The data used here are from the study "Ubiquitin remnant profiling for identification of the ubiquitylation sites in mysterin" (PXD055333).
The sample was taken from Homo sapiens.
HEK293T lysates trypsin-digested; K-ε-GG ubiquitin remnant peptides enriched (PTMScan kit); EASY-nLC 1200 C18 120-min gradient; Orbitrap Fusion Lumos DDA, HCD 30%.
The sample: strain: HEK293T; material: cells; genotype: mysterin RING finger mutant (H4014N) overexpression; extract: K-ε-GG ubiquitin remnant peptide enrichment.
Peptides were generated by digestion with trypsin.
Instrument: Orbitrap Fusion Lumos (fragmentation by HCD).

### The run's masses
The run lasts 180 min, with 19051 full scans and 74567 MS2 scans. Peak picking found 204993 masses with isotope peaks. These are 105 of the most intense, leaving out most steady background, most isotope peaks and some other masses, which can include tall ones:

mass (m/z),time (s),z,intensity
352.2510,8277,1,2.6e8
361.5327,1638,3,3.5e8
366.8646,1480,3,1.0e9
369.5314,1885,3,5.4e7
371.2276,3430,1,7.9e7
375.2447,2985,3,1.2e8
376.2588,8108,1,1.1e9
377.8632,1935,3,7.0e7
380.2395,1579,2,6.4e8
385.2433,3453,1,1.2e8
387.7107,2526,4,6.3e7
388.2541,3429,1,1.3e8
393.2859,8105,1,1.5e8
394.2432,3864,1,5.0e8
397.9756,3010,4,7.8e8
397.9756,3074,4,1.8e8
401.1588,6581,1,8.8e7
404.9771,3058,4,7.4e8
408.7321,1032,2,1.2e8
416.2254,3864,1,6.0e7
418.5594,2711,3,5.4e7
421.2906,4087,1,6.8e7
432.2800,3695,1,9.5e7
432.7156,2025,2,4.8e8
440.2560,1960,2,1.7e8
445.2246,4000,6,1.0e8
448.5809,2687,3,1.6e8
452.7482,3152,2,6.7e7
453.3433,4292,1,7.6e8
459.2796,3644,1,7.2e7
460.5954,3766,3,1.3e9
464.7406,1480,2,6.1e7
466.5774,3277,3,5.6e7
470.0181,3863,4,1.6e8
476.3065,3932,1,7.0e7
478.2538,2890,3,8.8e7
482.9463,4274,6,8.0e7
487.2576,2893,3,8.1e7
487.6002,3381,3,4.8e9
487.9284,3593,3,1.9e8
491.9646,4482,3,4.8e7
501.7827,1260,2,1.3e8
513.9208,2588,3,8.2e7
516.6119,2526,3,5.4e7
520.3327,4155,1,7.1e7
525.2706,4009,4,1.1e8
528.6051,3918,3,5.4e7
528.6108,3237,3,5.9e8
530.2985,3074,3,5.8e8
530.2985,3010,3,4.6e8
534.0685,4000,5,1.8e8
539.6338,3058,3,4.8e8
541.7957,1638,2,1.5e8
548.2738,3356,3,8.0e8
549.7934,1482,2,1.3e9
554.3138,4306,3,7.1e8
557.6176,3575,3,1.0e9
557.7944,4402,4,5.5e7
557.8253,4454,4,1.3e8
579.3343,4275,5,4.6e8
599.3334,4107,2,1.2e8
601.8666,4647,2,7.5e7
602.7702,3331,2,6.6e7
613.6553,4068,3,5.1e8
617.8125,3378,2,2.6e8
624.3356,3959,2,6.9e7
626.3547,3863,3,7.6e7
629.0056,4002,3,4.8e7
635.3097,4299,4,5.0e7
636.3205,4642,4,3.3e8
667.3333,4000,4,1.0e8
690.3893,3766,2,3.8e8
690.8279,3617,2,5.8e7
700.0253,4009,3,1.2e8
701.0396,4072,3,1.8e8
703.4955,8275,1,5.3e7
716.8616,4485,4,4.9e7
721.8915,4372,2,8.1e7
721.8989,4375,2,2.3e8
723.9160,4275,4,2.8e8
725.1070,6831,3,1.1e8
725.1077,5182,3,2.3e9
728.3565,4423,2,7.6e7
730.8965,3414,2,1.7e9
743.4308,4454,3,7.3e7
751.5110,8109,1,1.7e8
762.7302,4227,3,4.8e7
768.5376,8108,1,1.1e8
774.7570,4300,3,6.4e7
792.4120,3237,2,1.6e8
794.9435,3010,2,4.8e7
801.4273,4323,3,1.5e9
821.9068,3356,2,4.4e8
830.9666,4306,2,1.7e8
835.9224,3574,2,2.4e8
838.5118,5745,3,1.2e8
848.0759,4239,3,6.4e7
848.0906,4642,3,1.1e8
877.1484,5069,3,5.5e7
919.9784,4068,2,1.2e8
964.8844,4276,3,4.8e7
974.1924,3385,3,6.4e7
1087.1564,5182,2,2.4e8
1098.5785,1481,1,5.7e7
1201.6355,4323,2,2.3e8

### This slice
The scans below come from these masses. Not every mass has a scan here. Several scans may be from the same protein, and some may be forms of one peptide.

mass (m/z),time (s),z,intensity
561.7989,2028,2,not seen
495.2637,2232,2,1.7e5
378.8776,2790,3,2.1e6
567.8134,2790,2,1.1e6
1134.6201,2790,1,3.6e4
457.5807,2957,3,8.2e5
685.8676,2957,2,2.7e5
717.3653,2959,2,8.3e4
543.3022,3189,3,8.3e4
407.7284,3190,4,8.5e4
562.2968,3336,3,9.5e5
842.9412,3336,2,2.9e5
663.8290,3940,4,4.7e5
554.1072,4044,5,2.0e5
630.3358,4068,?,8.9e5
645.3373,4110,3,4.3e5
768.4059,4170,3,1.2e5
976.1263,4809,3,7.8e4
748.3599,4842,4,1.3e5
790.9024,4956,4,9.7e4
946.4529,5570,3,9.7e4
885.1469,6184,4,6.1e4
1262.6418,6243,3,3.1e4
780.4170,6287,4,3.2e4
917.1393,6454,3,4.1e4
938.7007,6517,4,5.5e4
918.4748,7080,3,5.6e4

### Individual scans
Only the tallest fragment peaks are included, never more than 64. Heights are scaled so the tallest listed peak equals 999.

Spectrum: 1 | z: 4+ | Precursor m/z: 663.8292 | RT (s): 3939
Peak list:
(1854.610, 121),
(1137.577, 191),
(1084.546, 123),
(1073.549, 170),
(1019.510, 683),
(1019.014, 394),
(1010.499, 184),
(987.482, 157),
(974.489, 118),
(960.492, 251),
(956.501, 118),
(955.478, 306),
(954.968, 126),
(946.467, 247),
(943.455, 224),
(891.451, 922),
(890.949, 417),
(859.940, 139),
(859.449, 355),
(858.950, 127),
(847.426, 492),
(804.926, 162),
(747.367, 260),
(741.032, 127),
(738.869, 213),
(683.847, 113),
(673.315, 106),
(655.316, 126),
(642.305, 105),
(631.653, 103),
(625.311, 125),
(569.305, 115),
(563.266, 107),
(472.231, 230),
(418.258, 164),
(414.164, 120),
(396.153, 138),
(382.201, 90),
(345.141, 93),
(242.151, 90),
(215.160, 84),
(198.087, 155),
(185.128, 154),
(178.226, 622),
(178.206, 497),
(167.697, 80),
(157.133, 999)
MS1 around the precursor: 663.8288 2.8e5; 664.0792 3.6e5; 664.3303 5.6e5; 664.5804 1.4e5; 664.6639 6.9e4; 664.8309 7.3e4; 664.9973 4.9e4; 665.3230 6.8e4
Candidates, best first: {"AIGSASEGAQSSLQEVYHK[GG]SM[Oxidation]TLK": "65%", "AIGSASEGAQSSLQEVYHKSM[Oxidation]TLK[GG]": "25%"}
Explained peaks, assuming the first: 157.133 is a2, 185.128 is b2, 242.151 is b3, 345.141 is ASEG internal, 655.316 is b8-H2O, 673.315 is b8, 738.869 is y11-NH3^2+, 747.367 is y11^2+, 847.426 is y13^2+, 858.950 is y14-CH4SO^2+, 890.949 is y14^2+, 946.467 is y15-NH3^2+, 954.968 is y15^2+, 956.501 is y7-H2O, 1010.499 is y17-NH3^2+, 1019.014 is y17^2+, 1019.510 is y17^2+ isotope, 1137.577 is y8

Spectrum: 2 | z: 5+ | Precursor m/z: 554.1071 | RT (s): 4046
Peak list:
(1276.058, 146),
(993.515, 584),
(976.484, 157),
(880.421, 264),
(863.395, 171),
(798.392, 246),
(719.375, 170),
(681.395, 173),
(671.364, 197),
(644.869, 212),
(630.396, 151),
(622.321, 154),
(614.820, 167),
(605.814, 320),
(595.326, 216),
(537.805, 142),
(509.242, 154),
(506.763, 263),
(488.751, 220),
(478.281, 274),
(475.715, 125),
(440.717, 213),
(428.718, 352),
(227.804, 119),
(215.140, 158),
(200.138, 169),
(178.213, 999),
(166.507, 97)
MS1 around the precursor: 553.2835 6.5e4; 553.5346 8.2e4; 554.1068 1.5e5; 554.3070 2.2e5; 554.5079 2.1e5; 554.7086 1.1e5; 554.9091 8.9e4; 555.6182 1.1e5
Candidates, best first: {"HELELPHLTSALHPVHPDIK[GG]LQK": "45%", "HELELPHLTSALHPVHPDIKLQK[GG]": "45%"}
Explained peaks, assuming the first: 428.718 is b7^2+, 478.281 is y7^2+, 509.242 is b4, 537.805 is y8-H2O^2+, 605.814 is b11-H2O^2+, 614.820 is b11^2+, 622.321 is b5, 630.396 is y4, 644.869 is y10^2+, 671.364 is b12^2+, 681.395 is PDIK[GG]L internal, 719.375 is b6

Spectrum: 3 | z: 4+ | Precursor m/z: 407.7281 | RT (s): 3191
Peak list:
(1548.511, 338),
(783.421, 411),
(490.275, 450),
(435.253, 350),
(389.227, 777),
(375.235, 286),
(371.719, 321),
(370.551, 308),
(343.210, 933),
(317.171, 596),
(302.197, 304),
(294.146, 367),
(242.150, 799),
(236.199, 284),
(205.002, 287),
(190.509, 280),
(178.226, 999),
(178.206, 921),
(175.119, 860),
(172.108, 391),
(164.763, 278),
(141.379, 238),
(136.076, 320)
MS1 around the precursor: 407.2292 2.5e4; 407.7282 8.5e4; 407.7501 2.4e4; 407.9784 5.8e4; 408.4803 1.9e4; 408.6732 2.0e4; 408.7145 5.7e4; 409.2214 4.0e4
Candidates, best first: {"GRPTK[GG]EILEFPAR": "90%"}
Explained peaks: 172.108 is y3^2+, 175.119 is y1, 343.210 is y3, 490.275 is y4

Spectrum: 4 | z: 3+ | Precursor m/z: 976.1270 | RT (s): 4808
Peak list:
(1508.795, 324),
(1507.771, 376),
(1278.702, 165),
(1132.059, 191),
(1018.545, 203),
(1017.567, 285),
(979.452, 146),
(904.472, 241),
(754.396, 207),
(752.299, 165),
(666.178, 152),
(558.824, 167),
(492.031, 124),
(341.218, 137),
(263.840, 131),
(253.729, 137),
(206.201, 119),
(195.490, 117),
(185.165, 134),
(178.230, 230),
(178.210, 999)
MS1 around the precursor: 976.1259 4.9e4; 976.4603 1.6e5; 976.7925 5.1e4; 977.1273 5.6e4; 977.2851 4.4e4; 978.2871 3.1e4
Candidates, best first: {"VLQQGDISEC[Carbamidomethyl]C[Carbamidomethyl]EPYMVLK[GG]EVDTAK": "85%"}
Explained peaks: 185.165 is a2, 341.218 is b3, 558.824 is y9^2+, 754.396 is b7, 904.472 is y7, 1017.567 is y8, 1507.771 is y12

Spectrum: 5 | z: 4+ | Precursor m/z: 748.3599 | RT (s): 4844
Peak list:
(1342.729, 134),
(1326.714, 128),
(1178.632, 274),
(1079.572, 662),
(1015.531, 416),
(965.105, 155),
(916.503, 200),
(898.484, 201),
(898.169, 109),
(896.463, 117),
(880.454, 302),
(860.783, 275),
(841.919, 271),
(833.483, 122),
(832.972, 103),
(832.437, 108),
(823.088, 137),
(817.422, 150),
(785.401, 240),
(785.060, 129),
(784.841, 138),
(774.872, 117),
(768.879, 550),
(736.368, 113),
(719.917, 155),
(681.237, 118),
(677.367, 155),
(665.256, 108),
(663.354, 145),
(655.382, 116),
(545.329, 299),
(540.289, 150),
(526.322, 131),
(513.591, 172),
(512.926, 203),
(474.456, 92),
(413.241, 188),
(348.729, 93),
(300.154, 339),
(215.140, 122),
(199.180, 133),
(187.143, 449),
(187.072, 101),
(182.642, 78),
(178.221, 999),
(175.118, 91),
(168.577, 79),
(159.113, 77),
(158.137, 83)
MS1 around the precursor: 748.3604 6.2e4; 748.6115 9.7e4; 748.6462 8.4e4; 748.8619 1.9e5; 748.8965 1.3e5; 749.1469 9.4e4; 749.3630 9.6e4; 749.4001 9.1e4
Candidates, best first: {"VGFYGAHFGDLDEQEFVYK[GG]EPSITK": "55%"}
Explained peaks: 540.289 is y8^2+, 545.329 is y5, 663.354 is y10^2+, 898.484 is y7-H2O, 916.503 is y7, 1079.572 is y8, 1178.632 is y9

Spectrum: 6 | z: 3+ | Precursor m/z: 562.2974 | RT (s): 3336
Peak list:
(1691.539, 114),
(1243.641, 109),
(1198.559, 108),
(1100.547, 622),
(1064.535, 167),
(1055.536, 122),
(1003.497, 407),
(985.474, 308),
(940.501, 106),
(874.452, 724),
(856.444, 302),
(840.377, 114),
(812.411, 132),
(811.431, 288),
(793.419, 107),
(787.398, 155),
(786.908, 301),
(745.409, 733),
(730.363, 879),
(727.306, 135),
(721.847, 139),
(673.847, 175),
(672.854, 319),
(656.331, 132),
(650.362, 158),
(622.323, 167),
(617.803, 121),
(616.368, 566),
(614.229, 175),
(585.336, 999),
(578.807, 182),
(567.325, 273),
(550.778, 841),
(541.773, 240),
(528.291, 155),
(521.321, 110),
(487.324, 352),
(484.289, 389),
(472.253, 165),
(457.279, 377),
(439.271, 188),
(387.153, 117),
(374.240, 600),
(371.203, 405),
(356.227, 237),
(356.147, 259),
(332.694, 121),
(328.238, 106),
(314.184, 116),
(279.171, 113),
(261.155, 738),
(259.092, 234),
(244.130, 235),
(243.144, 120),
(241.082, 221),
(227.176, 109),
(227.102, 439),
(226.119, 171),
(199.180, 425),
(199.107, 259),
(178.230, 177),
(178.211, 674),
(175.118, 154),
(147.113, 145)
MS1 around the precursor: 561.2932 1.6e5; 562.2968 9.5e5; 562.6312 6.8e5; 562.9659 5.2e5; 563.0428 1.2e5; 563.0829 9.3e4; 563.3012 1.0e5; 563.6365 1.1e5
Candidates, best first: {"GAK[GG]LTPEEEEILNK": "99%"}
Explained peaks: 147.113 is y1, 199.107 is TP internal, 199.180 is IL-CO internal, 227.102 is PE internal, 227.176 is IL internal, 241.082 is EE-H2O internal, 243.144 is y2-H2O, 244.130 is y2-NH3, 259.092 is EE internal, 261.155 is y2, 314.184 is AK[GG] internal, 332.694 is b6-H2O^2+, 356.147 is PEE internal, 356.227 is y3-H2O, 371.203 is b3, 374.240 is y3, 457.279 is K[GG]LT internal, 484.289 is b4, 487.324 is y4, 541.773 is y9-H2O^2+, 550.778 is y9^2+, 567.325 is b5-H2O, 585.336 is b5, 614.229 is PEEEE internal, 616.368 is y5, 656.331 is b11^2+, 745.409 is y6, 793.419 is b7-H2O, 811.431 is b7, 856.444 is y7-H2O, 874.452 is y7, 1003.497 is y8, 1100.547 is y9, 1198.559 is b10

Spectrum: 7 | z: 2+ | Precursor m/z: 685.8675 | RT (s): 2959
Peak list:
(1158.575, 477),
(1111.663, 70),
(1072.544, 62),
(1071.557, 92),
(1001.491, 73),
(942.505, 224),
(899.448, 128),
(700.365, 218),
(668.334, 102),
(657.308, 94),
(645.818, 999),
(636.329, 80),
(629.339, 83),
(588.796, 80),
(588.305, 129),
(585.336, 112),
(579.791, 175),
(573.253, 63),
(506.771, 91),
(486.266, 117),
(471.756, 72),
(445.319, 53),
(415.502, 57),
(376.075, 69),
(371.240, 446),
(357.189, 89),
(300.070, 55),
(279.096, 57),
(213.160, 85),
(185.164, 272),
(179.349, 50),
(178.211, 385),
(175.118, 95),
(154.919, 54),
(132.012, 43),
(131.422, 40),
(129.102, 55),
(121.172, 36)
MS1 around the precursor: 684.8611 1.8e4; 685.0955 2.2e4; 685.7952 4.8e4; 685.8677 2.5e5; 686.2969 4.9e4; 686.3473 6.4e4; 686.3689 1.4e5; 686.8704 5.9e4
Candidates, best first: {"VLSEK[GG]DVDPVR": "99%"}
Explained peaks: 175.118 is y1, 185.164 is a2, 213.160 is b2, 371.240 is y3, 471.756 is y7^2+, 486.266 is y4, 579.791 is y9^2+, 585.336 is y5, 636.329 is y10^2+, 700.365 is y6, 942.505 is y7, 1071.557 is y8, 1158.575 is y9

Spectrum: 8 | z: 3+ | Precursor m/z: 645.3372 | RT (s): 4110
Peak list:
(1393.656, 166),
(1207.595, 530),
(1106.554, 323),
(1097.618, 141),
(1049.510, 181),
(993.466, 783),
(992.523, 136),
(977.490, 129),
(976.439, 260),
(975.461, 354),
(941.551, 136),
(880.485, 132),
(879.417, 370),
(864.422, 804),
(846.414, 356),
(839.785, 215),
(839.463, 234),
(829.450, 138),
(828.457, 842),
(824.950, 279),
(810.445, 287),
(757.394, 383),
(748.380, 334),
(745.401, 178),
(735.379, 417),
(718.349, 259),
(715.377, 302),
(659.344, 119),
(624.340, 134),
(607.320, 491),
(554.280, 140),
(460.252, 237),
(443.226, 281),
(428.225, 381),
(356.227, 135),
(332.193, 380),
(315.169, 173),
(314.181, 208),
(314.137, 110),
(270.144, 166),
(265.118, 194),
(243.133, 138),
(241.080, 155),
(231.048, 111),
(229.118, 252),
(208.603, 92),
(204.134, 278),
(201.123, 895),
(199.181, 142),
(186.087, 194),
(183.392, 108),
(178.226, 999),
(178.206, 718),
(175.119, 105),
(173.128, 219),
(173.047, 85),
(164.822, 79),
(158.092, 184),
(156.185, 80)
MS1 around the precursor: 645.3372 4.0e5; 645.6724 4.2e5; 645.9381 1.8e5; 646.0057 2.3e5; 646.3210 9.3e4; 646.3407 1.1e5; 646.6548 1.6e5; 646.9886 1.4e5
Candidates, best first: {"NAK[GG]ISSLLEEQFQQGK": "99%"}
Explained peaks: 158.092 is a2, 173.128 is IS-CO internal, 186.087 is b2, 201.123 is IS internal, 204.134 is y2, 243.133 is LE internal, 314.181 is y3-H2O, 315.169 is y3-NH3, 332.193 is y3, 356.227 is K[GG]I internal, 428.225 is b3, 443.226 is y4-NH3, 460.252 is y4, 607.320 is y5, 715.377 is b6, 718.349 is y6-NH3, 735.379 is y6, 810.445 is b7-H2O, 828.457 is b7, 846.414 is y7-H2O, 864.422 is y7, 941.551 is b8, 975.461 is y8-H2O, 976.439 is y8-NH3, 993.466 is y8, 1106.554 is y9

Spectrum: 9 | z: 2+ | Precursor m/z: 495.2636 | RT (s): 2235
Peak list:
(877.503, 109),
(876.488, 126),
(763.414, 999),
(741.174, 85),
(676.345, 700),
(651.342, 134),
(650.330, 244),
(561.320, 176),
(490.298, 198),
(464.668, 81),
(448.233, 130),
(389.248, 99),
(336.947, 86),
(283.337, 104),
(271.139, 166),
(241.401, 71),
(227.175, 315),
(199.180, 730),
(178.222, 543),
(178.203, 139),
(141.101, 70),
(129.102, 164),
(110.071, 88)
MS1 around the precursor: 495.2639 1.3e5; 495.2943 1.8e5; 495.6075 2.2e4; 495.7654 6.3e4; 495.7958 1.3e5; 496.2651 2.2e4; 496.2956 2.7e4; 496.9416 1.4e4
Candidates, best first: {"AK[GG]DILC[Carbamidomethyl]R": "85%"}
Explained peaks: 448.233 is y3, 561.320 is y4, 676.345 is y5

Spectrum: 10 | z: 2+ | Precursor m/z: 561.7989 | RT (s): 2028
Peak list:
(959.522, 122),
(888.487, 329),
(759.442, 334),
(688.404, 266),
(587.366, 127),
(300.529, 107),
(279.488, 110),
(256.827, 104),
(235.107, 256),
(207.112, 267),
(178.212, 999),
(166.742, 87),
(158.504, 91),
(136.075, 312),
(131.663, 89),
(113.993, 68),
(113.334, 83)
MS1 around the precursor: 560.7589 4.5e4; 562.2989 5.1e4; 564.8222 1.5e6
Candidates, best first: {"YAEATVK[GG]AR": "99%"}
Explained peaks: 136.075 is immonium Y, 207.112 is a2, 235.107 is b2, 587.366 is y4, 688.404 is y5, 759.442 is y6, 888.487 is y7, 959.522 is y8

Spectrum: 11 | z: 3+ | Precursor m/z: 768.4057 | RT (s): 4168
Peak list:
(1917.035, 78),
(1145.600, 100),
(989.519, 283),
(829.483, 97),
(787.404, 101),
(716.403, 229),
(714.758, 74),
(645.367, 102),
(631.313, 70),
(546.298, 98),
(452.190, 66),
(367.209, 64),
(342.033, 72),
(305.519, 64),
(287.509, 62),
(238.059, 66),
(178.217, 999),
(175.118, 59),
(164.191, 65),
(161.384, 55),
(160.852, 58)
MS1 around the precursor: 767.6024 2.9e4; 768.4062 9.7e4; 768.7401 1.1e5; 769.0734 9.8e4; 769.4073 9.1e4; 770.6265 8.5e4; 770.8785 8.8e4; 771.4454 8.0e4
Candidates, best first: {"LGSTAIGIQTSEGVC[Carbamidomethyl]LAVEK[GG]R": "90%"}
Explained peaks: 175.118 is y1, 546.298 is y3, 645.367 is y4, 716.403 is y5, 829.483 is y6, 989.519 is y7, 1145.600 is y9

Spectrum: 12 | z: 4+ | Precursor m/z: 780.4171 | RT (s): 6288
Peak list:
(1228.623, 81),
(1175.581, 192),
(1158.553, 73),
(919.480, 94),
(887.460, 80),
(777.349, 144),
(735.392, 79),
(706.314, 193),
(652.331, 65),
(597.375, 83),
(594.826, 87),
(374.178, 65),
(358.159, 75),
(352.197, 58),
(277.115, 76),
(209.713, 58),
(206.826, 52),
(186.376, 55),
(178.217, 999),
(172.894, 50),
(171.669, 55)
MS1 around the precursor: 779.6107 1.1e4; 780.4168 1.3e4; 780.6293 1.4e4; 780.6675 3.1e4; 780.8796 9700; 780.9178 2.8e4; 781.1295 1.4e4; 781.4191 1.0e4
Candidates, best first: {"LQK[GG]LPFYDLLDELIKPTSLASDNSQR": "60%"}
Explained peaks: 358.159 is LDE internal, 597.375 is b4, 652.331 is y12^2+, 706.314 is y6, 777.349 is y7, 887.460 is y16^2+, 1158.553 is y11-NH3, 1175.581 is y11

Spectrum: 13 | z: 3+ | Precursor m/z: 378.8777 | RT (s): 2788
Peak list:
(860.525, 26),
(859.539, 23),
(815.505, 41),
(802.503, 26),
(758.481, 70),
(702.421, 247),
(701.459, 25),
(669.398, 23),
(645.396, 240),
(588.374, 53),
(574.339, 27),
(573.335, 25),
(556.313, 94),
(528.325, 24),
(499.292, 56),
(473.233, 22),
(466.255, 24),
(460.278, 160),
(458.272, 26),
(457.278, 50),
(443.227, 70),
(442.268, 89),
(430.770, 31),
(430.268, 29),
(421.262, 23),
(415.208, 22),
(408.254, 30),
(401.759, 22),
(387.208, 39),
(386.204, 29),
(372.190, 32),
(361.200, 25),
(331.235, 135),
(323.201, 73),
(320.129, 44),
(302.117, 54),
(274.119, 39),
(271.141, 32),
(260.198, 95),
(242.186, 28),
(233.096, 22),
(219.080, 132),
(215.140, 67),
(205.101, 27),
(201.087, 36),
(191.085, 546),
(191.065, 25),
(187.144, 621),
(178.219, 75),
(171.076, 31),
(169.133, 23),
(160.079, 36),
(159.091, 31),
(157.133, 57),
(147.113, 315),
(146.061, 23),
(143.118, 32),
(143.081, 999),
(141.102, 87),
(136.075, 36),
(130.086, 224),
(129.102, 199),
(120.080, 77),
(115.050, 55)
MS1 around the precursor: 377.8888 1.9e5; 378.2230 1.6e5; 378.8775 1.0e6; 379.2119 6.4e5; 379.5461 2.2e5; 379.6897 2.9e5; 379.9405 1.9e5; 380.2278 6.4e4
Candidates, best first: {"SMTLK[GG]EAIK": "99%"}
Explained peaks: 129.102 is y1-H2O, 130.086 is y1-NH3, 147.113 is y1, 191.085 is a2, 219.080 is b2, 242.186 is y2-H2O, 260.198 is y2, 302.117 is b3-H2O, 320.129 is b3, 331.235 is y3, 408.254 is y6^2+, 442.268 is y4-H2O, 443.227 is K[GG]EA internal, 457.278 is TLK[GG] internal, 460.278 is y4, 556.313 is LK[GG]EA internal, 702.421 is y5, 815.505 is y6

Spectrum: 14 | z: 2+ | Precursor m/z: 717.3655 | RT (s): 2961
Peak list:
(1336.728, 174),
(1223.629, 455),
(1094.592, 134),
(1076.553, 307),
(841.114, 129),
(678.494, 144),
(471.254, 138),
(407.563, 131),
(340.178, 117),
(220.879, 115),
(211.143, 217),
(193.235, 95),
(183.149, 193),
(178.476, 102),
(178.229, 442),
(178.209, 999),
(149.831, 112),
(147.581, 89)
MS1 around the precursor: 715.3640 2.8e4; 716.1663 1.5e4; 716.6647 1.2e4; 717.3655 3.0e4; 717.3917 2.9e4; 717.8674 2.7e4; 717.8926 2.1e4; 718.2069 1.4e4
Candidates, best first: {"K[GG]DLGASEAIGSGSK": "60%"}
Explained peaks: 471.254 is b3, 1076.553 is y12

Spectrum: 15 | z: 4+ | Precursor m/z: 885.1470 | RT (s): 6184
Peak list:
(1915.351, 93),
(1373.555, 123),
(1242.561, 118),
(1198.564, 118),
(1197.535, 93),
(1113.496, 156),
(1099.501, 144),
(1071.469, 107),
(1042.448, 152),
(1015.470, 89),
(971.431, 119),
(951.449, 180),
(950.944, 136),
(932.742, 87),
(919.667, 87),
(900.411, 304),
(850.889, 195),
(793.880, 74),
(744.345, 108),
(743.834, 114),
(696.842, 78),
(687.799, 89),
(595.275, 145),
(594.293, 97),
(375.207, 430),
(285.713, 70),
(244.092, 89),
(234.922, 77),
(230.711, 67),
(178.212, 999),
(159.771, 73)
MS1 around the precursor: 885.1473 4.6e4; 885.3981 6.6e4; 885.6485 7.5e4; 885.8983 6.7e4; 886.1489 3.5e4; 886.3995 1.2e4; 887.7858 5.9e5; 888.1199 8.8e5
Candidates, best first: {"QDTGPLMK[GG]C[Carbamidomethyl]SFEETVDVLMEAAAHGESDPMK": "90%"}
Explained peaks: 244.092 is b2, 375.207 is y3, 594.293 is b6-H2O, 595.275 is b6-NH3, 743.834 is y14^2+, 850.889 is y16^2+, 900.411 is y17^2+, 950.944 is y18^2+, 951.449 is y18^2+ isotope, 971.431 is y9, 1015.470 is y19^2+, 1042.448 is y10, 1071.469 is y20-NH3^2+, 1113.496 is y11, 1242.561 is y12, 1373.555 is y13

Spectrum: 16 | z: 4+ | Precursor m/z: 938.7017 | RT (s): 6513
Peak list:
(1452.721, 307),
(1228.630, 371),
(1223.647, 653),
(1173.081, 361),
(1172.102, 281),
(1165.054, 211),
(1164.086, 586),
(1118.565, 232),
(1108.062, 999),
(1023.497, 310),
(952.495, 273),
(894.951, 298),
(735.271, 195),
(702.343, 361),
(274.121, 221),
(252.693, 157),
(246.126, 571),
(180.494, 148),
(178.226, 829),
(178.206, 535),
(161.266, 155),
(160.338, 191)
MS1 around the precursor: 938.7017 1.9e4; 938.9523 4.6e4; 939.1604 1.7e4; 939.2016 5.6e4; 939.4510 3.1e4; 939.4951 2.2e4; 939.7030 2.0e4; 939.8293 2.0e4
Candidates, best first: {"C[Carbamidomethyl]IESNMLTDMTLQGIEQISK[GG]VYMHLPQTDNK": "90%"}
Explained peaks: 246.126 is a2, 274.121 is b2, 702.343 is y6, 735.271 is b6, 952.495 is y8, 1108.062 is y18^2+, 1172.102 is y19^2+, 1228.630 is y20^2+, 1452.721 is y24^2+

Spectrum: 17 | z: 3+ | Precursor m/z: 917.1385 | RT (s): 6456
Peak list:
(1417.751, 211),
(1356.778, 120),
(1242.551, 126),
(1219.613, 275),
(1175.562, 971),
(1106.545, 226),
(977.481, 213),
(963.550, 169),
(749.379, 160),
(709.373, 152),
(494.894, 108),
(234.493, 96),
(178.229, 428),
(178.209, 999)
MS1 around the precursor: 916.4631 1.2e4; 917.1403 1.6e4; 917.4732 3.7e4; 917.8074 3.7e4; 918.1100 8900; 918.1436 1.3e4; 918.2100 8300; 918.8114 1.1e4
Candidates, best first: {"LPFYDLLDELIK[GG]PTSLASDNSQR": "60%"}
Explained peaks: 749.379 is b6, 977.481 is b8, 1106.545 is b9, 1175.562 is y11, 1219.613 is b10

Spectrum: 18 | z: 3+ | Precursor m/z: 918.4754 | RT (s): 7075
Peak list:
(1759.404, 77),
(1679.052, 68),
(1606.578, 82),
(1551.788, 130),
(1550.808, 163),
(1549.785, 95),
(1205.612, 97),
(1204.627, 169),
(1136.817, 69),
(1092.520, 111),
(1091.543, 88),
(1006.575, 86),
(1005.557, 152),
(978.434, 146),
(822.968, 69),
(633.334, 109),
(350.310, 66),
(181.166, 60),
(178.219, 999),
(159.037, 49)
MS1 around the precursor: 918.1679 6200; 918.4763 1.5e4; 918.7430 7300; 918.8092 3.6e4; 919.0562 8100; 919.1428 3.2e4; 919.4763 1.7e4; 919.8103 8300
Candidates, best first: {"HEPIGVC[Carbamidomethyl]GQIIPWNFPLLMFAWK": "60%"}
Explained peaks: 633.334 is b6, 978.434 is b9, 1005.557 is y8, 1091.543 is b10, 1204.627 is b11, 1549.785 is y12

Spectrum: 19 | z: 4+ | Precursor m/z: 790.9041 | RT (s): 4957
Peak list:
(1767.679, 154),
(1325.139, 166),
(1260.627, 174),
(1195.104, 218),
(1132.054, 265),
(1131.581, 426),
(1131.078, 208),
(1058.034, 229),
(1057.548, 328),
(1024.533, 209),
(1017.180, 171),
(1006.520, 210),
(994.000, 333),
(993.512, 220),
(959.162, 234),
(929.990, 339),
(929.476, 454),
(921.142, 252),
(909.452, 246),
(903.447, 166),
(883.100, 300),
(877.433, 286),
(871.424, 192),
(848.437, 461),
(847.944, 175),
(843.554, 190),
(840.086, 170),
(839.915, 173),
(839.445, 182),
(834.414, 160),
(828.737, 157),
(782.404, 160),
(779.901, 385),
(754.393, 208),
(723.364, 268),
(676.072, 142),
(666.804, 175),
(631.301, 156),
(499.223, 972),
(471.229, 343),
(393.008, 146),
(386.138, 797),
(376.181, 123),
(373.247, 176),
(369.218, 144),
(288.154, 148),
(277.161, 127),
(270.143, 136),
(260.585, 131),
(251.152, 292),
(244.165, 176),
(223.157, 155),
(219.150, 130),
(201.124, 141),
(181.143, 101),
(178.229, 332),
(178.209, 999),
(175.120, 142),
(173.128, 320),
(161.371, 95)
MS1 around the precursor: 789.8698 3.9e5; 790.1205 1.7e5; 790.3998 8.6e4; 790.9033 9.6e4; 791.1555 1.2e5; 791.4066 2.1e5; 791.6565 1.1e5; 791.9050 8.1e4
Candidates, best first: {"ISSLLEEQFQQGK[GG]LLAC[Carbamidomethyl]IASRPGQC[Carbamidomethyl]GR": "99%"}
Explained peaks: 173.128 is a2, 175.120 is y1, 201.124 is b2, 270.143 is b3-H2O, 288.154 is b3, 631.301 is y11^2+, 666.804 is y12^2+, 723.364 is y13^2+, 754.393 is y19^3+, 779.901 is y14^2+, 840.086 is y21^3+, 883.100 is y22^3+, 929.476 is y16^2+, 993.512 is y17^2+, 1057.548 is y18^2+, 1131.078 is y19^2+, 1131.581 is y19^2+ isotope, 1195.104 is y20^2+

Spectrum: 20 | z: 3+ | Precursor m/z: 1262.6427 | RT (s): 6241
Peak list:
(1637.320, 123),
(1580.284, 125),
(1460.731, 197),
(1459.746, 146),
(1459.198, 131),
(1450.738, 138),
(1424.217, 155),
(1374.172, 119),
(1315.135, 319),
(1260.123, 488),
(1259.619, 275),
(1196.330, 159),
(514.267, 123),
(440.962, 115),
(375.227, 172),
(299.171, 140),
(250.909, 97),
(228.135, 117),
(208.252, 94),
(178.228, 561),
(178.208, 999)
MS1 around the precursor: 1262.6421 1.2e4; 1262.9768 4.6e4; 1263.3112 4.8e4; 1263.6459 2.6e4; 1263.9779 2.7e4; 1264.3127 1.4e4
Candidates, best first: {"LNATNIELATVQPGQNFHMFTK[GG]EELEEVIKDI": "50%", "LNATNIELATVQPGQNFHMFTKEELEEVIK[GG]DI": "10%"}
Explained peaks, assuming the first: 228.135 is b2, 299.171 is b3, 375.227 is y3, 514.267 is b5, 1259.619 is y20^2+, 1260.123 is y20^2+ isotope, 1315.135 is y21-NH3^2+, 1450.738 is y24-NH3^2+, 1459.198 is y24^2+, 1580.284 is y26^2+

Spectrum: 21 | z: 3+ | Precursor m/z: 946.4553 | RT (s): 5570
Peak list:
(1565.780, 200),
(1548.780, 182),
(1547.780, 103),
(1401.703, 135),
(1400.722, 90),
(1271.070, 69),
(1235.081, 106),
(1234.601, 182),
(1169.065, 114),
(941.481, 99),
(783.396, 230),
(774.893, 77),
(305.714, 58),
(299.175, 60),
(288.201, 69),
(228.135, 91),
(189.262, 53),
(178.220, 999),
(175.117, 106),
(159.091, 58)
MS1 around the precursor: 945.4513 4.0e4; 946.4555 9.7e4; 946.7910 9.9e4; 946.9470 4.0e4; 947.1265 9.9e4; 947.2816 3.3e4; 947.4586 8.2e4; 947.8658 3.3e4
Candidates, best first: {"INAGFGDDLNC[Carbamidomethyl]IFNDDNAEK[GG]LVLR": "90%"}
Explained peaks: 175.117 is y1, 228.135 is b2, 288.201 is y2, 299.175 is b3, 1400.722 is y11, 1547.780 is y12, 1548.780 is y12 isotope

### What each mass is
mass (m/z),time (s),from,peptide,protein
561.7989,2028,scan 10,YAEATVK[GG]AR,DOCK6
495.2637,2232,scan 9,AK[GG]DILC[Carbamidomethyl]R,POLR2A
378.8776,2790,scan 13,SMTLK[GG]EAIK,PSMA5
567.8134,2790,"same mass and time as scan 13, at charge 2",SMTLK[GG]EAIK,PSMA5
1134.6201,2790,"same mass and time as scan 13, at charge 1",SMTLK[GG]EAIK,PSMA5
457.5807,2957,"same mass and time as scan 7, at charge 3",VLSEK[GG]DVDPVR,POLR2A
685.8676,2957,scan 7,VLSEK[GG]DVDPVR,POLR2A
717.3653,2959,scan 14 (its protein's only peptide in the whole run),K[GG]DLGASEAIGSGSK (uncertain),"IGFN1, if the peptide is right (rests on one peptide)"
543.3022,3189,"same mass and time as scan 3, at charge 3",GRPTK[GG]EILEFPAR,DOCK6
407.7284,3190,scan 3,GRPTK[GG]EILEFPAR,DOCK6
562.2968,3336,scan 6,GAK[GG]LTPEEEEILNK,RPS8
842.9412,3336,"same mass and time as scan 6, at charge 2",GAK[GG]LTPEEEEILNK,RPS8
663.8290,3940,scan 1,AIGSASEGAQSSLQEVYHK[GG]SM[Oxidation]TLK (site uncertain),PSMA5
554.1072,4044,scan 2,HELELPHLTSALHPVHPDIK[GG]LQK (site uncertain),PIAS1
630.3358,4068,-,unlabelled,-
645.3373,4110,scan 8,NAK[GG]ISSLLEEQFQQGK,RPS8
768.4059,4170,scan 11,LGSTAIGIQTSEGVC[Carbamidomethyl]LAVEK[GG]R,PSMA5
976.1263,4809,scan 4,VLQQGDISEC[Carbamidomethyl]C[Carbamidomethyl]EPYMVLK[GG]EVDTAK,DOCK6
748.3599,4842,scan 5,VGFYGAHFGDLDEQEFVYK[GG]EPSITK (uncertain),"DOCK6, if the peptide is right"
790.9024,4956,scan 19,ISSLLEEQFQQGK[GG]LLAC[Carbamidomethyl]IASRPGQC[Carbamidomethyl]GR,RPS8
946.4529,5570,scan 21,INAGFGDDLNC[Carbamidomethyl]IFNDDNAEK[GG]LVLR,POLR2A
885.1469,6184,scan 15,QDTGPLMK[GG]C[Carbamidomethyl]SFEETVDVLMEAAAHGESDPMK,POLR2A
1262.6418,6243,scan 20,LNATNIELATVQPGQNFHMFTK[GG]EELEEVIKDI (only a guess),"PSMA5, if the peptide is right"
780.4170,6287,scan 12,LQK[GG]LPFYDLLDELIKPTSLASDNSQR (uncertain),"PIAS1, if the peptide is right"
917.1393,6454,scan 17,LPFYDLLDELIK[GG]PTSLASDNSQR (uncertain),"PIAS1, if the peptide is right"
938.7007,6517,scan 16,C[Carbamidomethyl]IESNMLTDMTLQGIEQISK[GG]VYMHLPQTDNK,POLR2A
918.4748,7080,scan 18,HEPIGVC[Carbamidomethyl]GQIIPWNFPLLMFAWK (uncertain),"ALDH1A2, if the peptide is right"

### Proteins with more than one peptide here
- Scans 1, 11 and 13: 3 peptides of Proteasome subunit alpha type-5 (PSMA5, P28066). These scans cover residues 33-53 and 169-196 of its 241 residues. Scan 20 may belong here too.
- Scans 3, 4 and 10: 3 peptides of Dedicator of cytokinesis protein 6 (DOCK6, Q96HP0). These scans cover residues 345-368, 526-538 and 1152-1160 of its 2047 residues. Scan 5 may belong here too.
- Scans 6, 8 and 19: 3 peptides of Small ribosomal subunit protein eS8 (RPS8, P62241). These scans cover residues 126-139 and 155-184 of its 208 residues.
- Scans 7, 9, 15, 16 and 21: 5 peptides of DNA-directed RNA polymerase II subunit RPB1 (POLR2A, P24928). These scans cover residues 1154-1160, 1235-1258, 1287-1317, 1346-1356 and 1422-1452 of its 1970 residues.